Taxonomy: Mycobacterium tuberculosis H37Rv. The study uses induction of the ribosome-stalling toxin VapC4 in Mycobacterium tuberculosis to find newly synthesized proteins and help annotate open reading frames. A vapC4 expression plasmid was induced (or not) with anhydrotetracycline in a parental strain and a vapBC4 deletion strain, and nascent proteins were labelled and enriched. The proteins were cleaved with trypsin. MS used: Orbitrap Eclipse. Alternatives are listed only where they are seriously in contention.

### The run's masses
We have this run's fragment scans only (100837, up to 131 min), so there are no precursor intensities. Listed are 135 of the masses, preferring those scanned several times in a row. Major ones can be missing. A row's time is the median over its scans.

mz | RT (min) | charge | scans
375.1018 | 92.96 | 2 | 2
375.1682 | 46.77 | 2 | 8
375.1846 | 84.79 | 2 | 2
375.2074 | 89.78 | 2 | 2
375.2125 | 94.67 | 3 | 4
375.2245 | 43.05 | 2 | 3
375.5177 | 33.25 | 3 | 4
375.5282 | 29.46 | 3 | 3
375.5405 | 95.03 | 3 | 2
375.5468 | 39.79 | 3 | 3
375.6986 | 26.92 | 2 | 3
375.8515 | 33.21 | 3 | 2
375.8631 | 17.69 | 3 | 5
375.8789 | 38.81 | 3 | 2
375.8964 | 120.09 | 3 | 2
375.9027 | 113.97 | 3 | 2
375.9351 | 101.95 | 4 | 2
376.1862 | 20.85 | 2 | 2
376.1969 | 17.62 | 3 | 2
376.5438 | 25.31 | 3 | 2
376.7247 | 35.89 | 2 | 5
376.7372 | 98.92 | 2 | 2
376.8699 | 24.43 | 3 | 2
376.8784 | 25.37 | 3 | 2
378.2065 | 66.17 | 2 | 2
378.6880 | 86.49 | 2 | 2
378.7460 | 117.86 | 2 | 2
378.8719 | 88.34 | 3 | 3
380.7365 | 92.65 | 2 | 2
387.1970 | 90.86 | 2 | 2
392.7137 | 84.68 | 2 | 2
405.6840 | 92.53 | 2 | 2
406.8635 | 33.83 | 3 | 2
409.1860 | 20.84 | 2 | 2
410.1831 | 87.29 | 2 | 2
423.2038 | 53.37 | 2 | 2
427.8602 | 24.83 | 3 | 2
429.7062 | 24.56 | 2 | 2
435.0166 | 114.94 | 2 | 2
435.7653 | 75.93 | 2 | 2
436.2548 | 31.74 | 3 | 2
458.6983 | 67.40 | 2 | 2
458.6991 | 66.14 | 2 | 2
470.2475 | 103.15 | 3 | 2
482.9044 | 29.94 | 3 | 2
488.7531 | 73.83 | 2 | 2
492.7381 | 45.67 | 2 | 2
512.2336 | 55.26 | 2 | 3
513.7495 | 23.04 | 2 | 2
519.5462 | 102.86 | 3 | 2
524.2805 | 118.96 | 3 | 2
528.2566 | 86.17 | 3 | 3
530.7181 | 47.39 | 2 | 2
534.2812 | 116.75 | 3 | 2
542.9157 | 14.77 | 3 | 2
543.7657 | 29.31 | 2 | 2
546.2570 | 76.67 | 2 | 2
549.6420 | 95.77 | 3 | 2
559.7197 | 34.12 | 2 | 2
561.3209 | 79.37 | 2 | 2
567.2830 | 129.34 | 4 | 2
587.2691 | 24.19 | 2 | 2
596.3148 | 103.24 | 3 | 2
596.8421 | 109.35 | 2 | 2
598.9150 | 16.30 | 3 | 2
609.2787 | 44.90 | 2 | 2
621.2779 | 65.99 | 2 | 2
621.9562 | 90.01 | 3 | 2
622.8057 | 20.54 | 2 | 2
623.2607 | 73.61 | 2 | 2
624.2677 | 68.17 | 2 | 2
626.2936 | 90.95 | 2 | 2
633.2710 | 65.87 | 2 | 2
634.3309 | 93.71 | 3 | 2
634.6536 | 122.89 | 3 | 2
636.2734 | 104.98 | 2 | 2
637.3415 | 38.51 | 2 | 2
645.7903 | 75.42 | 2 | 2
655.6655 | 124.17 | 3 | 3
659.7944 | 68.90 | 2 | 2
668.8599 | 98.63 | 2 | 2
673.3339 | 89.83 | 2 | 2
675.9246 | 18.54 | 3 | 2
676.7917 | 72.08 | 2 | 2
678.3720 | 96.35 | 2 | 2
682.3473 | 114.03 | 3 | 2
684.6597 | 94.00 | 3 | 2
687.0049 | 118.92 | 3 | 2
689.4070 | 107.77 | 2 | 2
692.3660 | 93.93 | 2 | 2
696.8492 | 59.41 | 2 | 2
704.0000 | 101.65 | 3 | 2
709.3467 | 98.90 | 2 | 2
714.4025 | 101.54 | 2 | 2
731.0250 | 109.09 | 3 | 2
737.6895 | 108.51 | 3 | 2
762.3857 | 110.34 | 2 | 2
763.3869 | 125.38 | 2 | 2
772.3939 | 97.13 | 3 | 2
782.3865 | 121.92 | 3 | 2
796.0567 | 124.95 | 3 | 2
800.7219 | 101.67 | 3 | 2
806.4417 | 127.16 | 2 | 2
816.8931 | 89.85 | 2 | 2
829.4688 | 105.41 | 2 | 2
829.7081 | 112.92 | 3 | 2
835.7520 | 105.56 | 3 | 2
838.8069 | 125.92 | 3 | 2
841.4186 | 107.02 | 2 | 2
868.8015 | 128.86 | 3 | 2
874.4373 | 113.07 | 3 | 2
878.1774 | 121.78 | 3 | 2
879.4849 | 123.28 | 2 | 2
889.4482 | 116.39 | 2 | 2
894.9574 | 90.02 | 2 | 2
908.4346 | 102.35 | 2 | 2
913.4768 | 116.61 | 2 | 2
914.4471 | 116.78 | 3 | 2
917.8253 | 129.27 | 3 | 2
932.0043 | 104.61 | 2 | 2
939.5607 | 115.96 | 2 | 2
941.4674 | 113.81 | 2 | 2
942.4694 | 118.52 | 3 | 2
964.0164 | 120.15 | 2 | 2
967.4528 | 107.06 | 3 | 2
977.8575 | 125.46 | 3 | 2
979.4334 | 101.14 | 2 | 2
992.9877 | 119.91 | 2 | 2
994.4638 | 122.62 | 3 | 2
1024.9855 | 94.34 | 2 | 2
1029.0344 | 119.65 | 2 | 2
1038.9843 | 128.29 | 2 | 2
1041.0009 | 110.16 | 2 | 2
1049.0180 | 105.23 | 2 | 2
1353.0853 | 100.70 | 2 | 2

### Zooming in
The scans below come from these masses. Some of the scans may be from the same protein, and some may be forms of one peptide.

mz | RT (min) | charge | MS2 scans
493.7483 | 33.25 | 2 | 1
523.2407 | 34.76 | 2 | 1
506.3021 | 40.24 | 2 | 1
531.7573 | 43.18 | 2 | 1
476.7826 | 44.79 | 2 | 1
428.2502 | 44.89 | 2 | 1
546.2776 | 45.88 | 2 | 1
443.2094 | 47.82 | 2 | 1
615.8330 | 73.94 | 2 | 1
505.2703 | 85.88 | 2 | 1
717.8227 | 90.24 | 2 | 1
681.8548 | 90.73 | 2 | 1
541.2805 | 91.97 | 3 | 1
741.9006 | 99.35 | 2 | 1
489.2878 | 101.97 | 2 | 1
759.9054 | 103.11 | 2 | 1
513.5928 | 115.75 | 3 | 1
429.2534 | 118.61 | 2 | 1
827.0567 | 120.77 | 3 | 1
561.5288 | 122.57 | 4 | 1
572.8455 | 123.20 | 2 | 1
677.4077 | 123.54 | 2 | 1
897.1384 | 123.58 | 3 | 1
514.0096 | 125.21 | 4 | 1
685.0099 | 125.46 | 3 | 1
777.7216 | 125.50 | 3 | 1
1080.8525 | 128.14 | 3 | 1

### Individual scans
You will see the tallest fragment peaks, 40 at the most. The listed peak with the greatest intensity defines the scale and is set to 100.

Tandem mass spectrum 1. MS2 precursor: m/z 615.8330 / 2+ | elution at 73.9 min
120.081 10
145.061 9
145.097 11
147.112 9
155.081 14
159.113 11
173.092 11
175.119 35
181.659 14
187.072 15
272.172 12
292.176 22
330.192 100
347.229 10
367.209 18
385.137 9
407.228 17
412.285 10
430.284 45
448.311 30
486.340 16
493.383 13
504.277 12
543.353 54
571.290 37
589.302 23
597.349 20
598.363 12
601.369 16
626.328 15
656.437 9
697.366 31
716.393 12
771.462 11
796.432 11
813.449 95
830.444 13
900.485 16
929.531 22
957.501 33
Ions assigned: a2 (145.097), y1 (147.112), b2-H2O (155.081), b2 (173.092), y3 (347.229), y5 (543.353), y6 (656.437), y7 (771.462), y9 (929.531)
Rank 1: ATEGTDIPVTVK (0.99)
Apparently also in the isolation window: SGEGSPDDLVVR, charge 2, m/z 615.80; its peaks: b2 (145.061), y1 (175.119), y4 (486.340), y5 (601.369), y6 (716.393), y7 (813.449), y8 (900.485), y9 (957.501)

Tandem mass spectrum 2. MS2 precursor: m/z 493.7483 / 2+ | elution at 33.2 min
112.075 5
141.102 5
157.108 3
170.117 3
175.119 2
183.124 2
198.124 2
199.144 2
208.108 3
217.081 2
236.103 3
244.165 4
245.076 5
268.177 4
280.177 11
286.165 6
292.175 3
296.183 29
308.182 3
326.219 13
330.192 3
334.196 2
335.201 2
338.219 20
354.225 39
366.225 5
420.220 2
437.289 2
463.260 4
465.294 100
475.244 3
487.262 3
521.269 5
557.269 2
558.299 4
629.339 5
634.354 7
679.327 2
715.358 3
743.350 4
Ions assigned: y1-H2O (157.108), y1 (175.119), a2 (217.081), b2 (245.076), y5 (487.262), y6 (558.299), y7 (629.339)
Rank 1: DELAAGPASR (0.90)

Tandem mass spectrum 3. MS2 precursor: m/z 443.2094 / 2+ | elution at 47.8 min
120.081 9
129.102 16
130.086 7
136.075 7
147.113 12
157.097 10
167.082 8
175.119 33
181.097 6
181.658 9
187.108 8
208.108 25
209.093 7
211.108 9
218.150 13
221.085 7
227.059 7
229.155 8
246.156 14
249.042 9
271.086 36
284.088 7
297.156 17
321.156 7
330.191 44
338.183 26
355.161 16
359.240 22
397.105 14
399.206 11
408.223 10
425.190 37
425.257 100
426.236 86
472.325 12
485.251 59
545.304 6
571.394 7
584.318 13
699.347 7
Ions assigned: Imm-F (120.081), Imm-Y (136.075), y1 (175.119), b3-H2O (284.088), y2-NH3 (321.156), y2 (338.183), y3 (485.251), y4 (584.318), y5 (699.347)
Rank 1: EGDVFYR (0.99)

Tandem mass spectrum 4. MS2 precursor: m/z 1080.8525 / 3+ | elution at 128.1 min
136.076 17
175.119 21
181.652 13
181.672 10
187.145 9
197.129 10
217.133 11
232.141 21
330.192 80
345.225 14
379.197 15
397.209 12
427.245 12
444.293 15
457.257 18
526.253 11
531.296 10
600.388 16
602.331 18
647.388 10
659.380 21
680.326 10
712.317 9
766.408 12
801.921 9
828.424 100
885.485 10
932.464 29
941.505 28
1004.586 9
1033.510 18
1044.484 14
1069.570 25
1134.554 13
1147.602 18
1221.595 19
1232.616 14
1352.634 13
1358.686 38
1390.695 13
Ions assigned: Imm-Y (136.076), y1 (175.119), a2 (187.145), b2-H2O (197.129), y2 (232.141), y3 (345.225), y4 (444.293), y6 (600.388), y9 (932.464), y10 (1033.510), y11 (1134.554), y12 (1221.595), y13 (1352.634)
Rank 1: TIPVLGNGDIYDAGDALAMMSTTGC[Carbamidomethyl]DGVVIGR via the M+1 peak (0.85)

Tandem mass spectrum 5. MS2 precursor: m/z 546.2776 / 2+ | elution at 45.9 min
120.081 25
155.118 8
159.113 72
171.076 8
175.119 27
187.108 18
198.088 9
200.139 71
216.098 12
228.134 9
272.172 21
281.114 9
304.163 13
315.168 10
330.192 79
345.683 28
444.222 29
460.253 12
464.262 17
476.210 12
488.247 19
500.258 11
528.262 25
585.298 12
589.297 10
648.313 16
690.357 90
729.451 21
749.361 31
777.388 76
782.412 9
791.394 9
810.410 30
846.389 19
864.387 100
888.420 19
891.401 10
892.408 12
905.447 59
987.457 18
Ions assigned: Imm-F (120.081), a2 (159.113), y1 (175.119), b2 (187.108), internal-QS-H2O (198.088), internal-VQ-CO (200.139), internal-QS (216.098), internal-VQ (228.134), b3 (315.168), y6++ (345.683), y8-H2O++ (444.222), y4 (464.262), y6 (690.357), y7 (777.388), y8-NH3 (888.420), y8 (905.447)
Rank 1: SVQSPEFAAR (0.99)

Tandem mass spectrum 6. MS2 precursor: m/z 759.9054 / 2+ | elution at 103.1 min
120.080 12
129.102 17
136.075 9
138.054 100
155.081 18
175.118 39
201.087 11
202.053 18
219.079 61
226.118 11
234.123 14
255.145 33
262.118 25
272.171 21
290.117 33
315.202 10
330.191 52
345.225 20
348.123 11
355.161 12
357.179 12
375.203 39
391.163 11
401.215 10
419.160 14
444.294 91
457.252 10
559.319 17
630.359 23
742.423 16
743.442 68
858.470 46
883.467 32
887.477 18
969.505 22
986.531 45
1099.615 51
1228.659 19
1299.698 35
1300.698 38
Ions assigned: no ion series assigned
Rank 1: unidentified
Several fragments fit a peptide of similar m/z: AM[Oxidation]AELQDLADVGLR, charge 2, m/z 759.39; its peaks: y1 (175.118), b2 (219.079), b3 (290.117), y3 (345.225), b4 (419.160), y4 (444.294), y5 (559.319), y6 (630.359), y7 (743.442), y8 (858.470), y9 (986.531), y10 (1099.615), y11 (1228.659), y12 (1299.698)

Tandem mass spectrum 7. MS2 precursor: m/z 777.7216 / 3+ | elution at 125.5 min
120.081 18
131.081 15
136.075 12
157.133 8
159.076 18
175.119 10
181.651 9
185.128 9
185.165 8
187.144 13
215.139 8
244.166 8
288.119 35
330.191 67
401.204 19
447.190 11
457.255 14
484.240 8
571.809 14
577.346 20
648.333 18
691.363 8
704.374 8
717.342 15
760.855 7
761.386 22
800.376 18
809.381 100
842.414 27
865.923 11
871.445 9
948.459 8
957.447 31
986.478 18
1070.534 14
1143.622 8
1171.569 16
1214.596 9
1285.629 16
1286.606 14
Ions assigned: Imm-F (120.081), a2 (131.081), b2 (159.076), y1 (175.119), internal-TL-CO (187.144), internal-TL (215.139), b3 (288.119), b4 (401.204), internal-PSFD (447.190), y6 (648.333), y13++ (717.342), y14++ (760.855), y15-H2O++ (800.376), y15++ (809.381), y8 (842.414), y16++ (865.923), y9 (957.447), y10 (1070.534), y11 (1171.569), y12 (1286.606)
Rank 1: SAELVTLPSFDTIDGHGETVSR (0.99)

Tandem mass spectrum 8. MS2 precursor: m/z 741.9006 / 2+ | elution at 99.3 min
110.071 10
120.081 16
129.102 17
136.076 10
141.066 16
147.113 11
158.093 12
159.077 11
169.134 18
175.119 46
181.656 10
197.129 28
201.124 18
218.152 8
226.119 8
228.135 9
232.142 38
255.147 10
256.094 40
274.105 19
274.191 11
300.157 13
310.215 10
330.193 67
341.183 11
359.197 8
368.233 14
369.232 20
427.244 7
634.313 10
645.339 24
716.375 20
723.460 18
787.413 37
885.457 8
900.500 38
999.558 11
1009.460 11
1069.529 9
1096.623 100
Ions assigned: b2-H2O (141.066), y1-NH3 (158.093), b2 (159.077), internal-PV-CO (169.134), y1 (175.119), internal-PV (197.129), internal-GGI (228.135), y2 (232.142), b3-H2O (256.094), b3 (274.105), internal-IAD (300.157), internal-IPV (310.215), y7 (645.339), y8 (716.375), y9 (787.413), y10 (900.500), y11 (999.558), y12 (1096.623)
Rank 1: GTDIPVIAAGGIADGR (0.99)

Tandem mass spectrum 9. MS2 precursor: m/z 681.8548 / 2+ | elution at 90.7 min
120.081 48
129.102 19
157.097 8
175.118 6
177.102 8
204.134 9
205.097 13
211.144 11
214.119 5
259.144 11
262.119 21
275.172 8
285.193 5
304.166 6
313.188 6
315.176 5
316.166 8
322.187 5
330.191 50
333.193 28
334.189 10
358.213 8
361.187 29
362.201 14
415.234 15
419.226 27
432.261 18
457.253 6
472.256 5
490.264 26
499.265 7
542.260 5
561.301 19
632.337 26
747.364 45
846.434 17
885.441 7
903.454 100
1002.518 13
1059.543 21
Ions assigned: Imm-F (120.081), a2 (129.102), b2 (157.097), internal-GF-CO (177.102), y2 (204.134), internal-GF (205.097), internal-GVG (214.119), internal-GFG (262.119), y3 (275.172), b3 (304.166), internal-GVGV (313.188), a4 (333.193), b4 (361.187), y4 (362.201), y5 (419.226), y6-H2O (472.256), y6 (490.264), b6-H2O (499.265), y7 (561.301), y8 (632.337), y9 (747.364), y10 (846.434), y11-H2O (885.441), y11 (903.454), y12 (1002.518), y13 (1059.543)
Rank 1: VGFGVGVDAAAGSAGK (0.99)

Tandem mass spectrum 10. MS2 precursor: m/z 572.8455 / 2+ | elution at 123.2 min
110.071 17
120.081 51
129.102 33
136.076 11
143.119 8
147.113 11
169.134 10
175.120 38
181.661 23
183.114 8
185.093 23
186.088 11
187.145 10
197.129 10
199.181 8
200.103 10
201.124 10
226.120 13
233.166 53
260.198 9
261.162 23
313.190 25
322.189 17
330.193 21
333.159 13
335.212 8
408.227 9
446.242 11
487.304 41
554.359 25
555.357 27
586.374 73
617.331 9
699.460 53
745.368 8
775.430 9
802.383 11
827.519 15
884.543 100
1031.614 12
Ions assigned: Imm-F (120.081), y1 (175.120), internal-GQ (186.088), a2 (233.166), b2 (261.162), internal-VAAA (313.190), internal-FGQ (333.159), b4 (446.242), y5 (487.304), y6 (586.374), y7 (699.460), y8 (827.519), y9 (884.543), y10 (1031.614)
Rank 1: LFGQIVAAAVR (0.99)

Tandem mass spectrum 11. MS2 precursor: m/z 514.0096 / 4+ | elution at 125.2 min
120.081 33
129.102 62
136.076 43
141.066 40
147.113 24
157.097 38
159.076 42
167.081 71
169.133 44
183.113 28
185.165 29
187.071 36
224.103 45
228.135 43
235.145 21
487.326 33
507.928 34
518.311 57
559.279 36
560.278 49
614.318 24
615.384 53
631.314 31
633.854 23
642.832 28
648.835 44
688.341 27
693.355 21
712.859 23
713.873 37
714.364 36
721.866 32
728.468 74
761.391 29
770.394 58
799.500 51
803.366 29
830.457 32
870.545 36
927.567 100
Ions assigned: y1-H2O (129.102), Imm-Y (136.076), y1 (147.113), a2 (159.076), b2 (187.071), y11++ (614.318), y12++ (642.832), y13++ (693.355), y14-H2O++ (712.859), y14++ (721.866), y15-H2O++ (761.391), y15++ (770.394)
Rank 1: GEVLDPGTGPGHHAIYYAAK (0.90)

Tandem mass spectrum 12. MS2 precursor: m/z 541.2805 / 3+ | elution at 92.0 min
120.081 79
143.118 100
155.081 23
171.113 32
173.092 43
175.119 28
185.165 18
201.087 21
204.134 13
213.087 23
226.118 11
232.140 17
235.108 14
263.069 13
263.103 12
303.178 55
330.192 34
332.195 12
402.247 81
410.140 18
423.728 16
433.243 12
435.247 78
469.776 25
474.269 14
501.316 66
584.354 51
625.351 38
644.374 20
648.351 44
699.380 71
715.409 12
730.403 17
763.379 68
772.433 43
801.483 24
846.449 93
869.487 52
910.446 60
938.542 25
Ions assigned: a2 (173.092), b2 (201.087), y2 (204.134), y4 (332.195), y5 (433.243), y10++ (469.776), y13++ (625.351), y9 (801.483), y10 (938.542)
Rank 1: AEGDPDVHAVVVTGAGK (0.90)
Apparently also in the isolation window: AVFDM[Oxidation]VVAGR, charge 2, m/z 540.78; its peaks: b2 (171.113), y1 (175.119), y2 (232.140), y3 (303.178), y4 (402.247), y5 (501.316), y6 (648.351), y7 (763.379), y8 (910.446)

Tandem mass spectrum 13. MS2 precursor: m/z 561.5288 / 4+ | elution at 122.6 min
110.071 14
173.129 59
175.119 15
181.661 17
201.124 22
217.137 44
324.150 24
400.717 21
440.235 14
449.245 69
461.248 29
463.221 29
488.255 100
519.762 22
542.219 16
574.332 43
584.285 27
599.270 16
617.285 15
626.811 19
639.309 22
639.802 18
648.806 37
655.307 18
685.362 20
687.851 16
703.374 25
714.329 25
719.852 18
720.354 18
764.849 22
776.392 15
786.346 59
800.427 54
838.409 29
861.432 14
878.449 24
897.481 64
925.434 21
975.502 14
Ions assigned: Imm-H (110.071), y1 (175.119), y9++ (488.255), b8 (838.409), y8 (878.449), y9 (975.502)
Rank 1: HLLGTDSNVQSDPPTDGVHPR via the M+1 peak (0.60)

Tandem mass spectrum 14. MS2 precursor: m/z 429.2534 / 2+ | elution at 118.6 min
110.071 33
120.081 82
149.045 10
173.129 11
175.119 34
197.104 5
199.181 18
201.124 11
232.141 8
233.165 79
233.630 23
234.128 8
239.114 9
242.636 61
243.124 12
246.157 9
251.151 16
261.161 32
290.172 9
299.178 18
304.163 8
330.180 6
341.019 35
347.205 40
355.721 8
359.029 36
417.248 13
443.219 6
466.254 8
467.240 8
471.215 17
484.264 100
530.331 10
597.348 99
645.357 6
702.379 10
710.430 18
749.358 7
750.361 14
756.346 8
Ions assigned: Imm-H (110.071), Imm-F (120.081), y1 (175.119), a2 (233.165), y4-H2O++ (233.630), internal-HT (239.114), y4++ (242.636), y2 (246.157), internal-IH (251.151), b2 (261.161), y5-H2O++ (290.172), y5++ (299.178), y3-NH3 (330.180), y3 (347.205), y6++ (355.721), y4-H2O (466.254), y4-NH3 (467.240), y4 (484.264), y5 (597.348), y6 (710.430)
Rank 1: FLIHTAR (0.99)

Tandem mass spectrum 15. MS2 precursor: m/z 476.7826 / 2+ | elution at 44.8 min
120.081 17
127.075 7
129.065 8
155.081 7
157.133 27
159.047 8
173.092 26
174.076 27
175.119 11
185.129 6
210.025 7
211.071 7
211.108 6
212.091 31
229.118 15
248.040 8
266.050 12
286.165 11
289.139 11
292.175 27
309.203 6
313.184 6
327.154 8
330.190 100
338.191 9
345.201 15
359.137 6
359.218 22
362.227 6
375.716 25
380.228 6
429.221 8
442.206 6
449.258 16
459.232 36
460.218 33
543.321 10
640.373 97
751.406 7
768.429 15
Ions assigned: a2 (157.133), y1 (175.119), b2 (185.129), b3 (313.184), y7-H2O++ (375.716), y5 (543.321), y6 (640.373), y7-NH3 (751.406), y7 (768.429)
Rank 1: AIQPSPALR (0.99)

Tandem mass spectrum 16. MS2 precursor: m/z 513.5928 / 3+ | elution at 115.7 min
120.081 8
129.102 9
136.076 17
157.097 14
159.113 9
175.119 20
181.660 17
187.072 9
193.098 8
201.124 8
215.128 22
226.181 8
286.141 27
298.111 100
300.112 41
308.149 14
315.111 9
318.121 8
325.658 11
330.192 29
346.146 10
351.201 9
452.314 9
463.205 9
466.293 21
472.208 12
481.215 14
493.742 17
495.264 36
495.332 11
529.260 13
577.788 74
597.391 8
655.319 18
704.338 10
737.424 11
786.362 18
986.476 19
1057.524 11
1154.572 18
Ions assigned: a2 (129.102), b2 (157.097), y1 (175.119), b3 (286.141), y8++ (493.742), y9++ (529.260), y10++ (577.788), y5 (655.319), y6 (786.362), y8 (986.476), y10 (1154.572)
Rank 1: VGEVPASLMHEVDR (0.99)

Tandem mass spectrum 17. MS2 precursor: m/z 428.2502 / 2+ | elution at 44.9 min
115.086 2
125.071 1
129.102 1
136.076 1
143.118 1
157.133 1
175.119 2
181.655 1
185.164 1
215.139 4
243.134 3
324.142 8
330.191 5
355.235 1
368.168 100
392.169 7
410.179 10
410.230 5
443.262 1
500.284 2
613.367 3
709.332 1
Ions assigned: y1-H2O (129.102), a2 (215.139), b2 (243.134), y4 (443.262), y5 (500.284), y6 (613.367)
Rank 1: LELGPQAK (0.90)

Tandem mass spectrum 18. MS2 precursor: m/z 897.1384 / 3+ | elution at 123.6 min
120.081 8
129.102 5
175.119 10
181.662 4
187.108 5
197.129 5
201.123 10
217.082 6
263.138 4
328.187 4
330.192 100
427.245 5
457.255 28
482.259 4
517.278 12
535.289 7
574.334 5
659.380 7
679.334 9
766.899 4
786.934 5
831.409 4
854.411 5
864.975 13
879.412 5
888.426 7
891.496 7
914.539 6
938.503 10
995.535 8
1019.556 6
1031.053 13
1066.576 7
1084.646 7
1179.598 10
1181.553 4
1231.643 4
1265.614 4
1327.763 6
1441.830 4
Ions assigned: Imm-F (120.081), y1-H2O (129.102), a2 (201.123), y16++ (786.934), y18++ (864.975), y9 (914.539), y19++ (938.503), y20++ (995.535), y21++ (1031.053), y22++ (1066.576), y11 (1084.646), y14 (1327.763), y15 (1441.830)
Rank 1: EVSELAANFGVMNSGVAVGRPAITTAK (0.90)

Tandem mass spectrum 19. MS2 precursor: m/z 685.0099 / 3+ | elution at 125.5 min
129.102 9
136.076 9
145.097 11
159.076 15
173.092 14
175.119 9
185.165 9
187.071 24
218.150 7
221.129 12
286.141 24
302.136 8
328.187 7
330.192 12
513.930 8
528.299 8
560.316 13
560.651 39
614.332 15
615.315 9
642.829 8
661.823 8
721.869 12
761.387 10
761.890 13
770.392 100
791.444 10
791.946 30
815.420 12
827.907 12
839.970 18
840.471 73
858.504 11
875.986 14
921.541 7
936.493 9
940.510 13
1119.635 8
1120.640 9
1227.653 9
Same neutral mass as scan 11, in a different charge state and at about the same time. Recurring here: scan 11's b2, y12++, y14++ and y15++.
Ions assigned: y1-H2O (129.102), Imm-Y (136.076), y3++ (145.097), a2 (159.076), b2 (187.071), y2 (218.150), b3 (286.141), internal-VLD (328.187), y5 (615.315), y12++ (642.829), y14++ (721.869), y15-H2O++ (761.387), y15-H2O++ M+1 (761.890), y15++ (770.392), y16++ (827.907), y8 (936.493)
Rank 1: GEVLDPGTGPGHHAIYYAAK (0.99)

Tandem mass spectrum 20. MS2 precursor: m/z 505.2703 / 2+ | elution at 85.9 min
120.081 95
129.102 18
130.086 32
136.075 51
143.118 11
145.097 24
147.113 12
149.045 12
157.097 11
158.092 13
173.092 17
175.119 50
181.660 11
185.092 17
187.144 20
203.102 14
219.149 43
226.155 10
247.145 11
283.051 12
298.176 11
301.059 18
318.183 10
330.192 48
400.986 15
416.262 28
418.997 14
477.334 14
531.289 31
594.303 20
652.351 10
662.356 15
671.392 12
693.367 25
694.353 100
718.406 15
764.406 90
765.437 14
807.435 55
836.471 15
Ions assigned: Imm-Y (136.075), y1-NH3 (158.092), y1 (175.119), b2-H2O (185.092), b2 (203.102), b3-H2O (298.176), y3 (416.262), y4 (531.289), y5 (694.353), y6 (807.435)
Rank 1: TTIYDQLR (0.99)
Apparently also in the isolation window: FVAVNAAYR, charge 2, m/z 505.77; its peaks: b2 (247.145), b3 (318.183), y5 (594.303), y6 (693.367), y7 (764.406)

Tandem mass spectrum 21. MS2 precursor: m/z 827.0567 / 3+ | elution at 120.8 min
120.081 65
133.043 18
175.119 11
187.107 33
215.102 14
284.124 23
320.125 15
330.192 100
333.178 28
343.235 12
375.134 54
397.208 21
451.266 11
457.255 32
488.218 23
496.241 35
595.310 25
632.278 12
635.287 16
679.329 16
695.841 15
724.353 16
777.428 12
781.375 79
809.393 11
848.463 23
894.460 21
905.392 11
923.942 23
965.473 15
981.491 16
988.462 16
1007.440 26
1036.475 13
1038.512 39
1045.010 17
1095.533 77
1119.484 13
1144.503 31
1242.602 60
Ions assigned: Imm-F (120.081), y1 (175.119), b3 (320.125), y15++ (809.393), y17++ (923.942), y18++ (988.462), y10 (1007.440), y19++ (1045.010), y11 (1144.503)
Rank 1: GDFALETQFNLVHGSDSAESAQR (0.90)
Apparently also in the isolation window: DVC[Carbamidomethyl]IFSQDATVFGGSLGEVYGEK, charge 3, m/z 826.72; its peaks: b2 (215.102), y3 (333.178), b3 (375.134), b4 (488.218), y4 (496.241), y5 (595.310), b5 (635.287), y6 (724.353), y7 (781.375), y8 (894.460), y9 (981.491), y10 (1038.512), y11 (1095.533), y12 (1242.602)

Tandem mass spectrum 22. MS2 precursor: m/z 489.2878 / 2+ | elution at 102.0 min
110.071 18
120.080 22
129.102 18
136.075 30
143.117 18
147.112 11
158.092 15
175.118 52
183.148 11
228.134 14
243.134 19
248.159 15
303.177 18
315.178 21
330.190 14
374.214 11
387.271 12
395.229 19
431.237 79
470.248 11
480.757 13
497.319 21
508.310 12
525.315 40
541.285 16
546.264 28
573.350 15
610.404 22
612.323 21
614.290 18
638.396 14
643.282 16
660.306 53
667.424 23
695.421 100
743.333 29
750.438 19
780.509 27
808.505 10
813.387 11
Ions assigned: Imm-F (120.080), y1-H2O (129.102), y1 (147.112), b2 (228.134), y2 (248.159), y3 (395.229), y7-NH3++ (431.237), y4 (508.310), y6 (750.438)
Rank 1: VQLEIFTK (0.99)
Apparently also in the isolation window: TGRPLIGINDGAGAR, charge 3, m/z 489.94; its peaks: y1 (175.118), y3 (303.177), b3 (315.178), y4 (374.214), b5 (525.315), y6 (546.264), b6 (638.396), y7 (660.306), b7 (695.421), b8 (808.505)

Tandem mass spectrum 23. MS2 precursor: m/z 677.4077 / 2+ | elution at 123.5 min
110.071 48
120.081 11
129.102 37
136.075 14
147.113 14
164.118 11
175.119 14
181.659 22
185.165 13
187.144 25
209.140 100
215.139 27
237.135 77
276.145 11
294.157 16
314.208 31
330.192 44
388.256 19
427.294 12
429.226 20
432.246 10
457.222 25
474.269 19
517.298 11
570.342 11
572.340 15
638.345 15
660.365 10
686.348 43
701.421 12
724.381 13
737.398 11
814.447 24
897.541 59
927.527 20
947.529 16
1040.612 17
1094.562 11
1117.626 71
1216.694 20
Ions assigned: y1 (175.119), a2 (187.144), b2 (215.139), b3 (314.208), b4 (427.294), y4 (474.269), y10++ (570.342), y6 (686.348), y7 (814.447), y8 (927.527), y9 (1040.612)
Rank 1: TLVLIKPDGIER (0.99)
Apparently also in the isolation window: HVGYPVALEGALK, charge 2, m/z 677.38; its peaks: y1 (147.113), b2 (237.135), b3 (294.157), y4 (388.256), b4 (457.222), y5 (517.298), y7 (701.421), b7 (724.381), y9 (897.541), b11 (1094.562), y11 (1117.626), y12 (1216.694)

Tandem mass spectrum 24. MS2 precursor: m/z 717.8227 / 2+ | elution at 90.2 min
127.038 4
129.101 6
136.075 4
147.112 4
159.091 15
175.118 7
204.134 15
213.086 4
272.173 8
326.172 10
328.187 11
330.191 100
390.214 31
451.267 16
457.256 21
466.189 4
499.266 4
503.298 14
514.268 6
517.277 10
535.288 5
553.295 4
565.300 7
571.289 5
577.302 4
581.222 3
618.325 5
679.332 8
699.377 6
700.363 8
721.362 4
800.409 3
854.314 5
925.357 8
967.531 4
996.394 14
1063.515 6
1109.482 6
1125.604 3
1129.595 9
Ions assigned: y1 (175.118), b2 (213.086), b3 (326.172), y3 (466.189), y4 (581.222), y7 (854.314), y8 (925.357), y9 (996.394), y10 (1109.482)
Rank 1: DPLLAATGDDMC[Carbamidomethyl]R (0.90)

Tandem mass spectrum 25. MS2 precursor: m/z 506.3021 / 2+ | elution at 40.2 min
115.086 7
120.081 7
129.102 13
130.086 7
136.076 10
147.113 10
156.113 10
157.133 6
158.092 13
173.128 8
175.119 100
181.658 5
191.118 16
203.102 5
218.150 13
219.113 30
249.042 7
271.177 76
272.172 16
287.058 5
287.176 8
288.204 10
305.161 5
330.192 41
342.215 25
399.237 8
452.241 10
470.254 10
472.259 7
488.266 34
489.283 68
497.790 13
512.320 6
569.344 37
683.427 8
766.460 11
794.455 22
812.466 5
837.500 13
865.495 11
Ions assigned: y1-H2O (129.102), y1-NH3 (130.086), y1 (147.113), y2 (218.150), b3 (399.237), p-NH3++ (497.790), b4 (512.320), b5 (569.344), a7 (766.460), b7 (794.455), a8 (837.500), b8 (865.495)
Rank 1: RLELGPQAK (0.99)

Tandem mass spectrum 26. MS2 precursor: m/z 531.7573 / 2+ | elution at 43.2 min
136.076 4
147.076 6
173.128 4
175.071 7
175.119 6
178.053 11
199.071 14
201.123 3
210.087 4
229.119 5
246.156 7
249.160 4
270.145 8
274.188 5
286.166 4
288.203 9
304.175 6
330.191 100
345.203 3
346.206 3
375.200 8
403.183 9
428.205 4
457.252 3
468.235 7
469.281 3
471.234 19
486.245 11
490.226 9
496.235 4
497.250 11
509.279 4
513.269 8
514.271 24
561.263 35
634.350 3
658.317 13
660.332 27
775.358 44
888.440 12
Ions assigned: a2 (147.076), b2 (175.071), y1 (175.119), y2 (246.156), b3-H2O (270.145), y3 (375.200), b4 (403.183), y4 (490.226), y5 (561.263), y6 (660.332), y7 (775.358), y8 (888.440)
Rank 1: SSLDVADEAR (0.99)

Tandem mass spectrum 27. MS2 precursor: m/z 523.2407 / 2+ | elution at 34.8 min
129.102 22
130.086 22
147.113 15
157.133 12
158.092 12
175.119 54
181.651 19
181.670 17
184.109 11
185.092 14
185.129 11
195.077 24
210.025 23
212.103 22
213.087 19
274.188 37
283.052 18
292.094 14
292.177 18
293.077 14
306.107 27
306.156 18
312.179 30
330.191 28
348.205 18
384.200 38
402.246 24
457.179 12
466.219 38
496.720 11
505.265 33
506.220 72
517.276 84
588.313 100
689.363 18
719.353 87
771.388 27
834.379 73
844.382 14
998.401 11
Ions assigned: y1-NH3 (158.092), y1 (175.119), a2 (184.109), internal-PD-CO (185.092), b2-NH3 (195.077), b2 (212.103), internal-PD (213.087), y2 (274.188), y3 (402.246), y8++ (466.219), y4 (517.276), y5 (588.313), y6 (719.353), y7 (834.379)
Rank 1: NPDMADQVR (0.99)

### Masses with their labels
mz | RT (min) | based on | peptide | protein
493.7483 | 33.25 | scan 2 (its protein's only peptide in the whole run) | DELAAGPASR | Rv3268 (rests on one peptide)
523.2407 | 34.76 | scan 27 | NPDMADQVR | Methyltransferase domain-containing protein (I6Y1G8)
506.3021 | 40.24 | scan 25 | RLELGPQAK | echA14
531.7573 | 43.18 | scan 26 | SSLDVADEAR | narG
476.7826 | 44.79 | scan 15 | AIQPSPALR | dus
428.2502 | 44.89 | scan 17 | LELGPQAK | echA14
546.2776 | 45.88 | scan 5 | SVQSPEFAAR | echA14
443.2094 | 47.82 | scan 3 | EGDVFYR | narG
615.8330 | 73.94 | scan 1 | ATEGTDIPVTVK | dus
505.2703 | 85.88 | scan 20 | TTIYDQLR | Nitronate monooxygenase (P71591)
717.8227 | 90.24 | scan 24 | DPLLAATGDDMC[Carbamidomethyl]R | Nitronate monooxygenase (P71591)
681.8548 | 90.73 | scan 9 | VGFGVGVDAAAGSAGK | TB9.4
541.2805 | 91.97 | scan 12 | AEGDPDVHAVVVTGAGK | echA14
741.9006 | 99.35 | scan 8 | GTDIPVIAAGGIADGR | Nitronate monooxygenase (P71591)
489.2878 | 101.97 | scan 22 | VQLEIFTK | Rv0504c
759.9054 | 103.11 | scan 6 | unassigned | -
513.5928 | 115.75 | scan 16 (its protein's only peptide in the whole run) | VGEVPASLMHEVDR | mazF6 (rests on one peptide)
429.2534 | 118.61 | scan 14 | FLIHTAR | TB9.4
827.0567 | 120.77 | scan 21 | GDFALETQFNLVHGSDSAESAQR | ndkA
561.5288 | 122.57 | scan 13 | HLLGTDSNVQSDPPTDGVHPR via the M+1 peak (uncertain) | narG, if the peptide is right
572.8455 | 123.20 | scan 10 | LFGQIVAAAVR | dus
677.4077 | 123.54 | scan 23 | TLVLIKPDGIER | ndkA
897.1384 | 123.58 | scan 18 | EVSELAANFGVMNSGVAVGRPAITTAK | narG
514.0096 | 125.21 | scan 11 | GEVLDPGTGPGHHAIYYAAK | Methyltransferase domain-containing protein (I6Y1G8)
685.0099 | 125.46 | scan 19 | GEVLDPGTGPGHHAIYYAAK | Methyltransferase domain-containing protein (I6Y1G8)
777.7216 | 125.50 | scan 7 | SAELVTLPSFDTIDGHGETVSR | narG
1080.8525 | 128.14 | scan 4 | TIPVLGNGDIYDAGDALAMMSTTGC[Carbamidomethyl]DGVVIGR via the M+1 peak | dus

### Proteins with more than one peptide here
- Scans 1, 4, 10 and 15: 4 peptides of Probable tRNA-dihydrouridine synthase (dus, P9WNS7). These scans cover residues 6-14, 140-162 and 218-249 of its 389 residues.
- Scans 3, 7, 18 and 26: 4 peptides of Nitrate reductase alpha subunit (narG, P9WJQ3). These scans cover residues 41-47, 435-456, 663-672 and 921-947 of its 1232 residues. Scan 13 may belong here too.
- Scans 5, 12, 17 and 25: 4 peptides of Probable enoyl-CoA hydratase EchA14 (echA14, P9WNN5). These scans cover residues 44-60 and 231-249 of its 256 residues.
- Scans 8, 20 and 24: 3 peptides of Nitronate monooxygenase (Rv0021c, P71591). These scans cover residues 166-181 and 214-234 of its 322 residues.
- Scans 9 and 14: 2 peptides of Conserved protein TB9.4 (TB9.4, Q6MWZ8). These scans cover residues 50-56 and 70-85 of its 90 residues.
- Scans 11, 19 and 27: 2 peptides of Methyltransferase domain-containing protein (Rv2675c, I6Y1G8). These scans cover residues 52-71 and 211-219 of its 250 residues.
- Scans 21 and 23: 2 peptides of Nucleoside diphosphate kinase (ndkA, P9WJH7). These scans cover residues 5-16 and 105-127 of its 136 residues.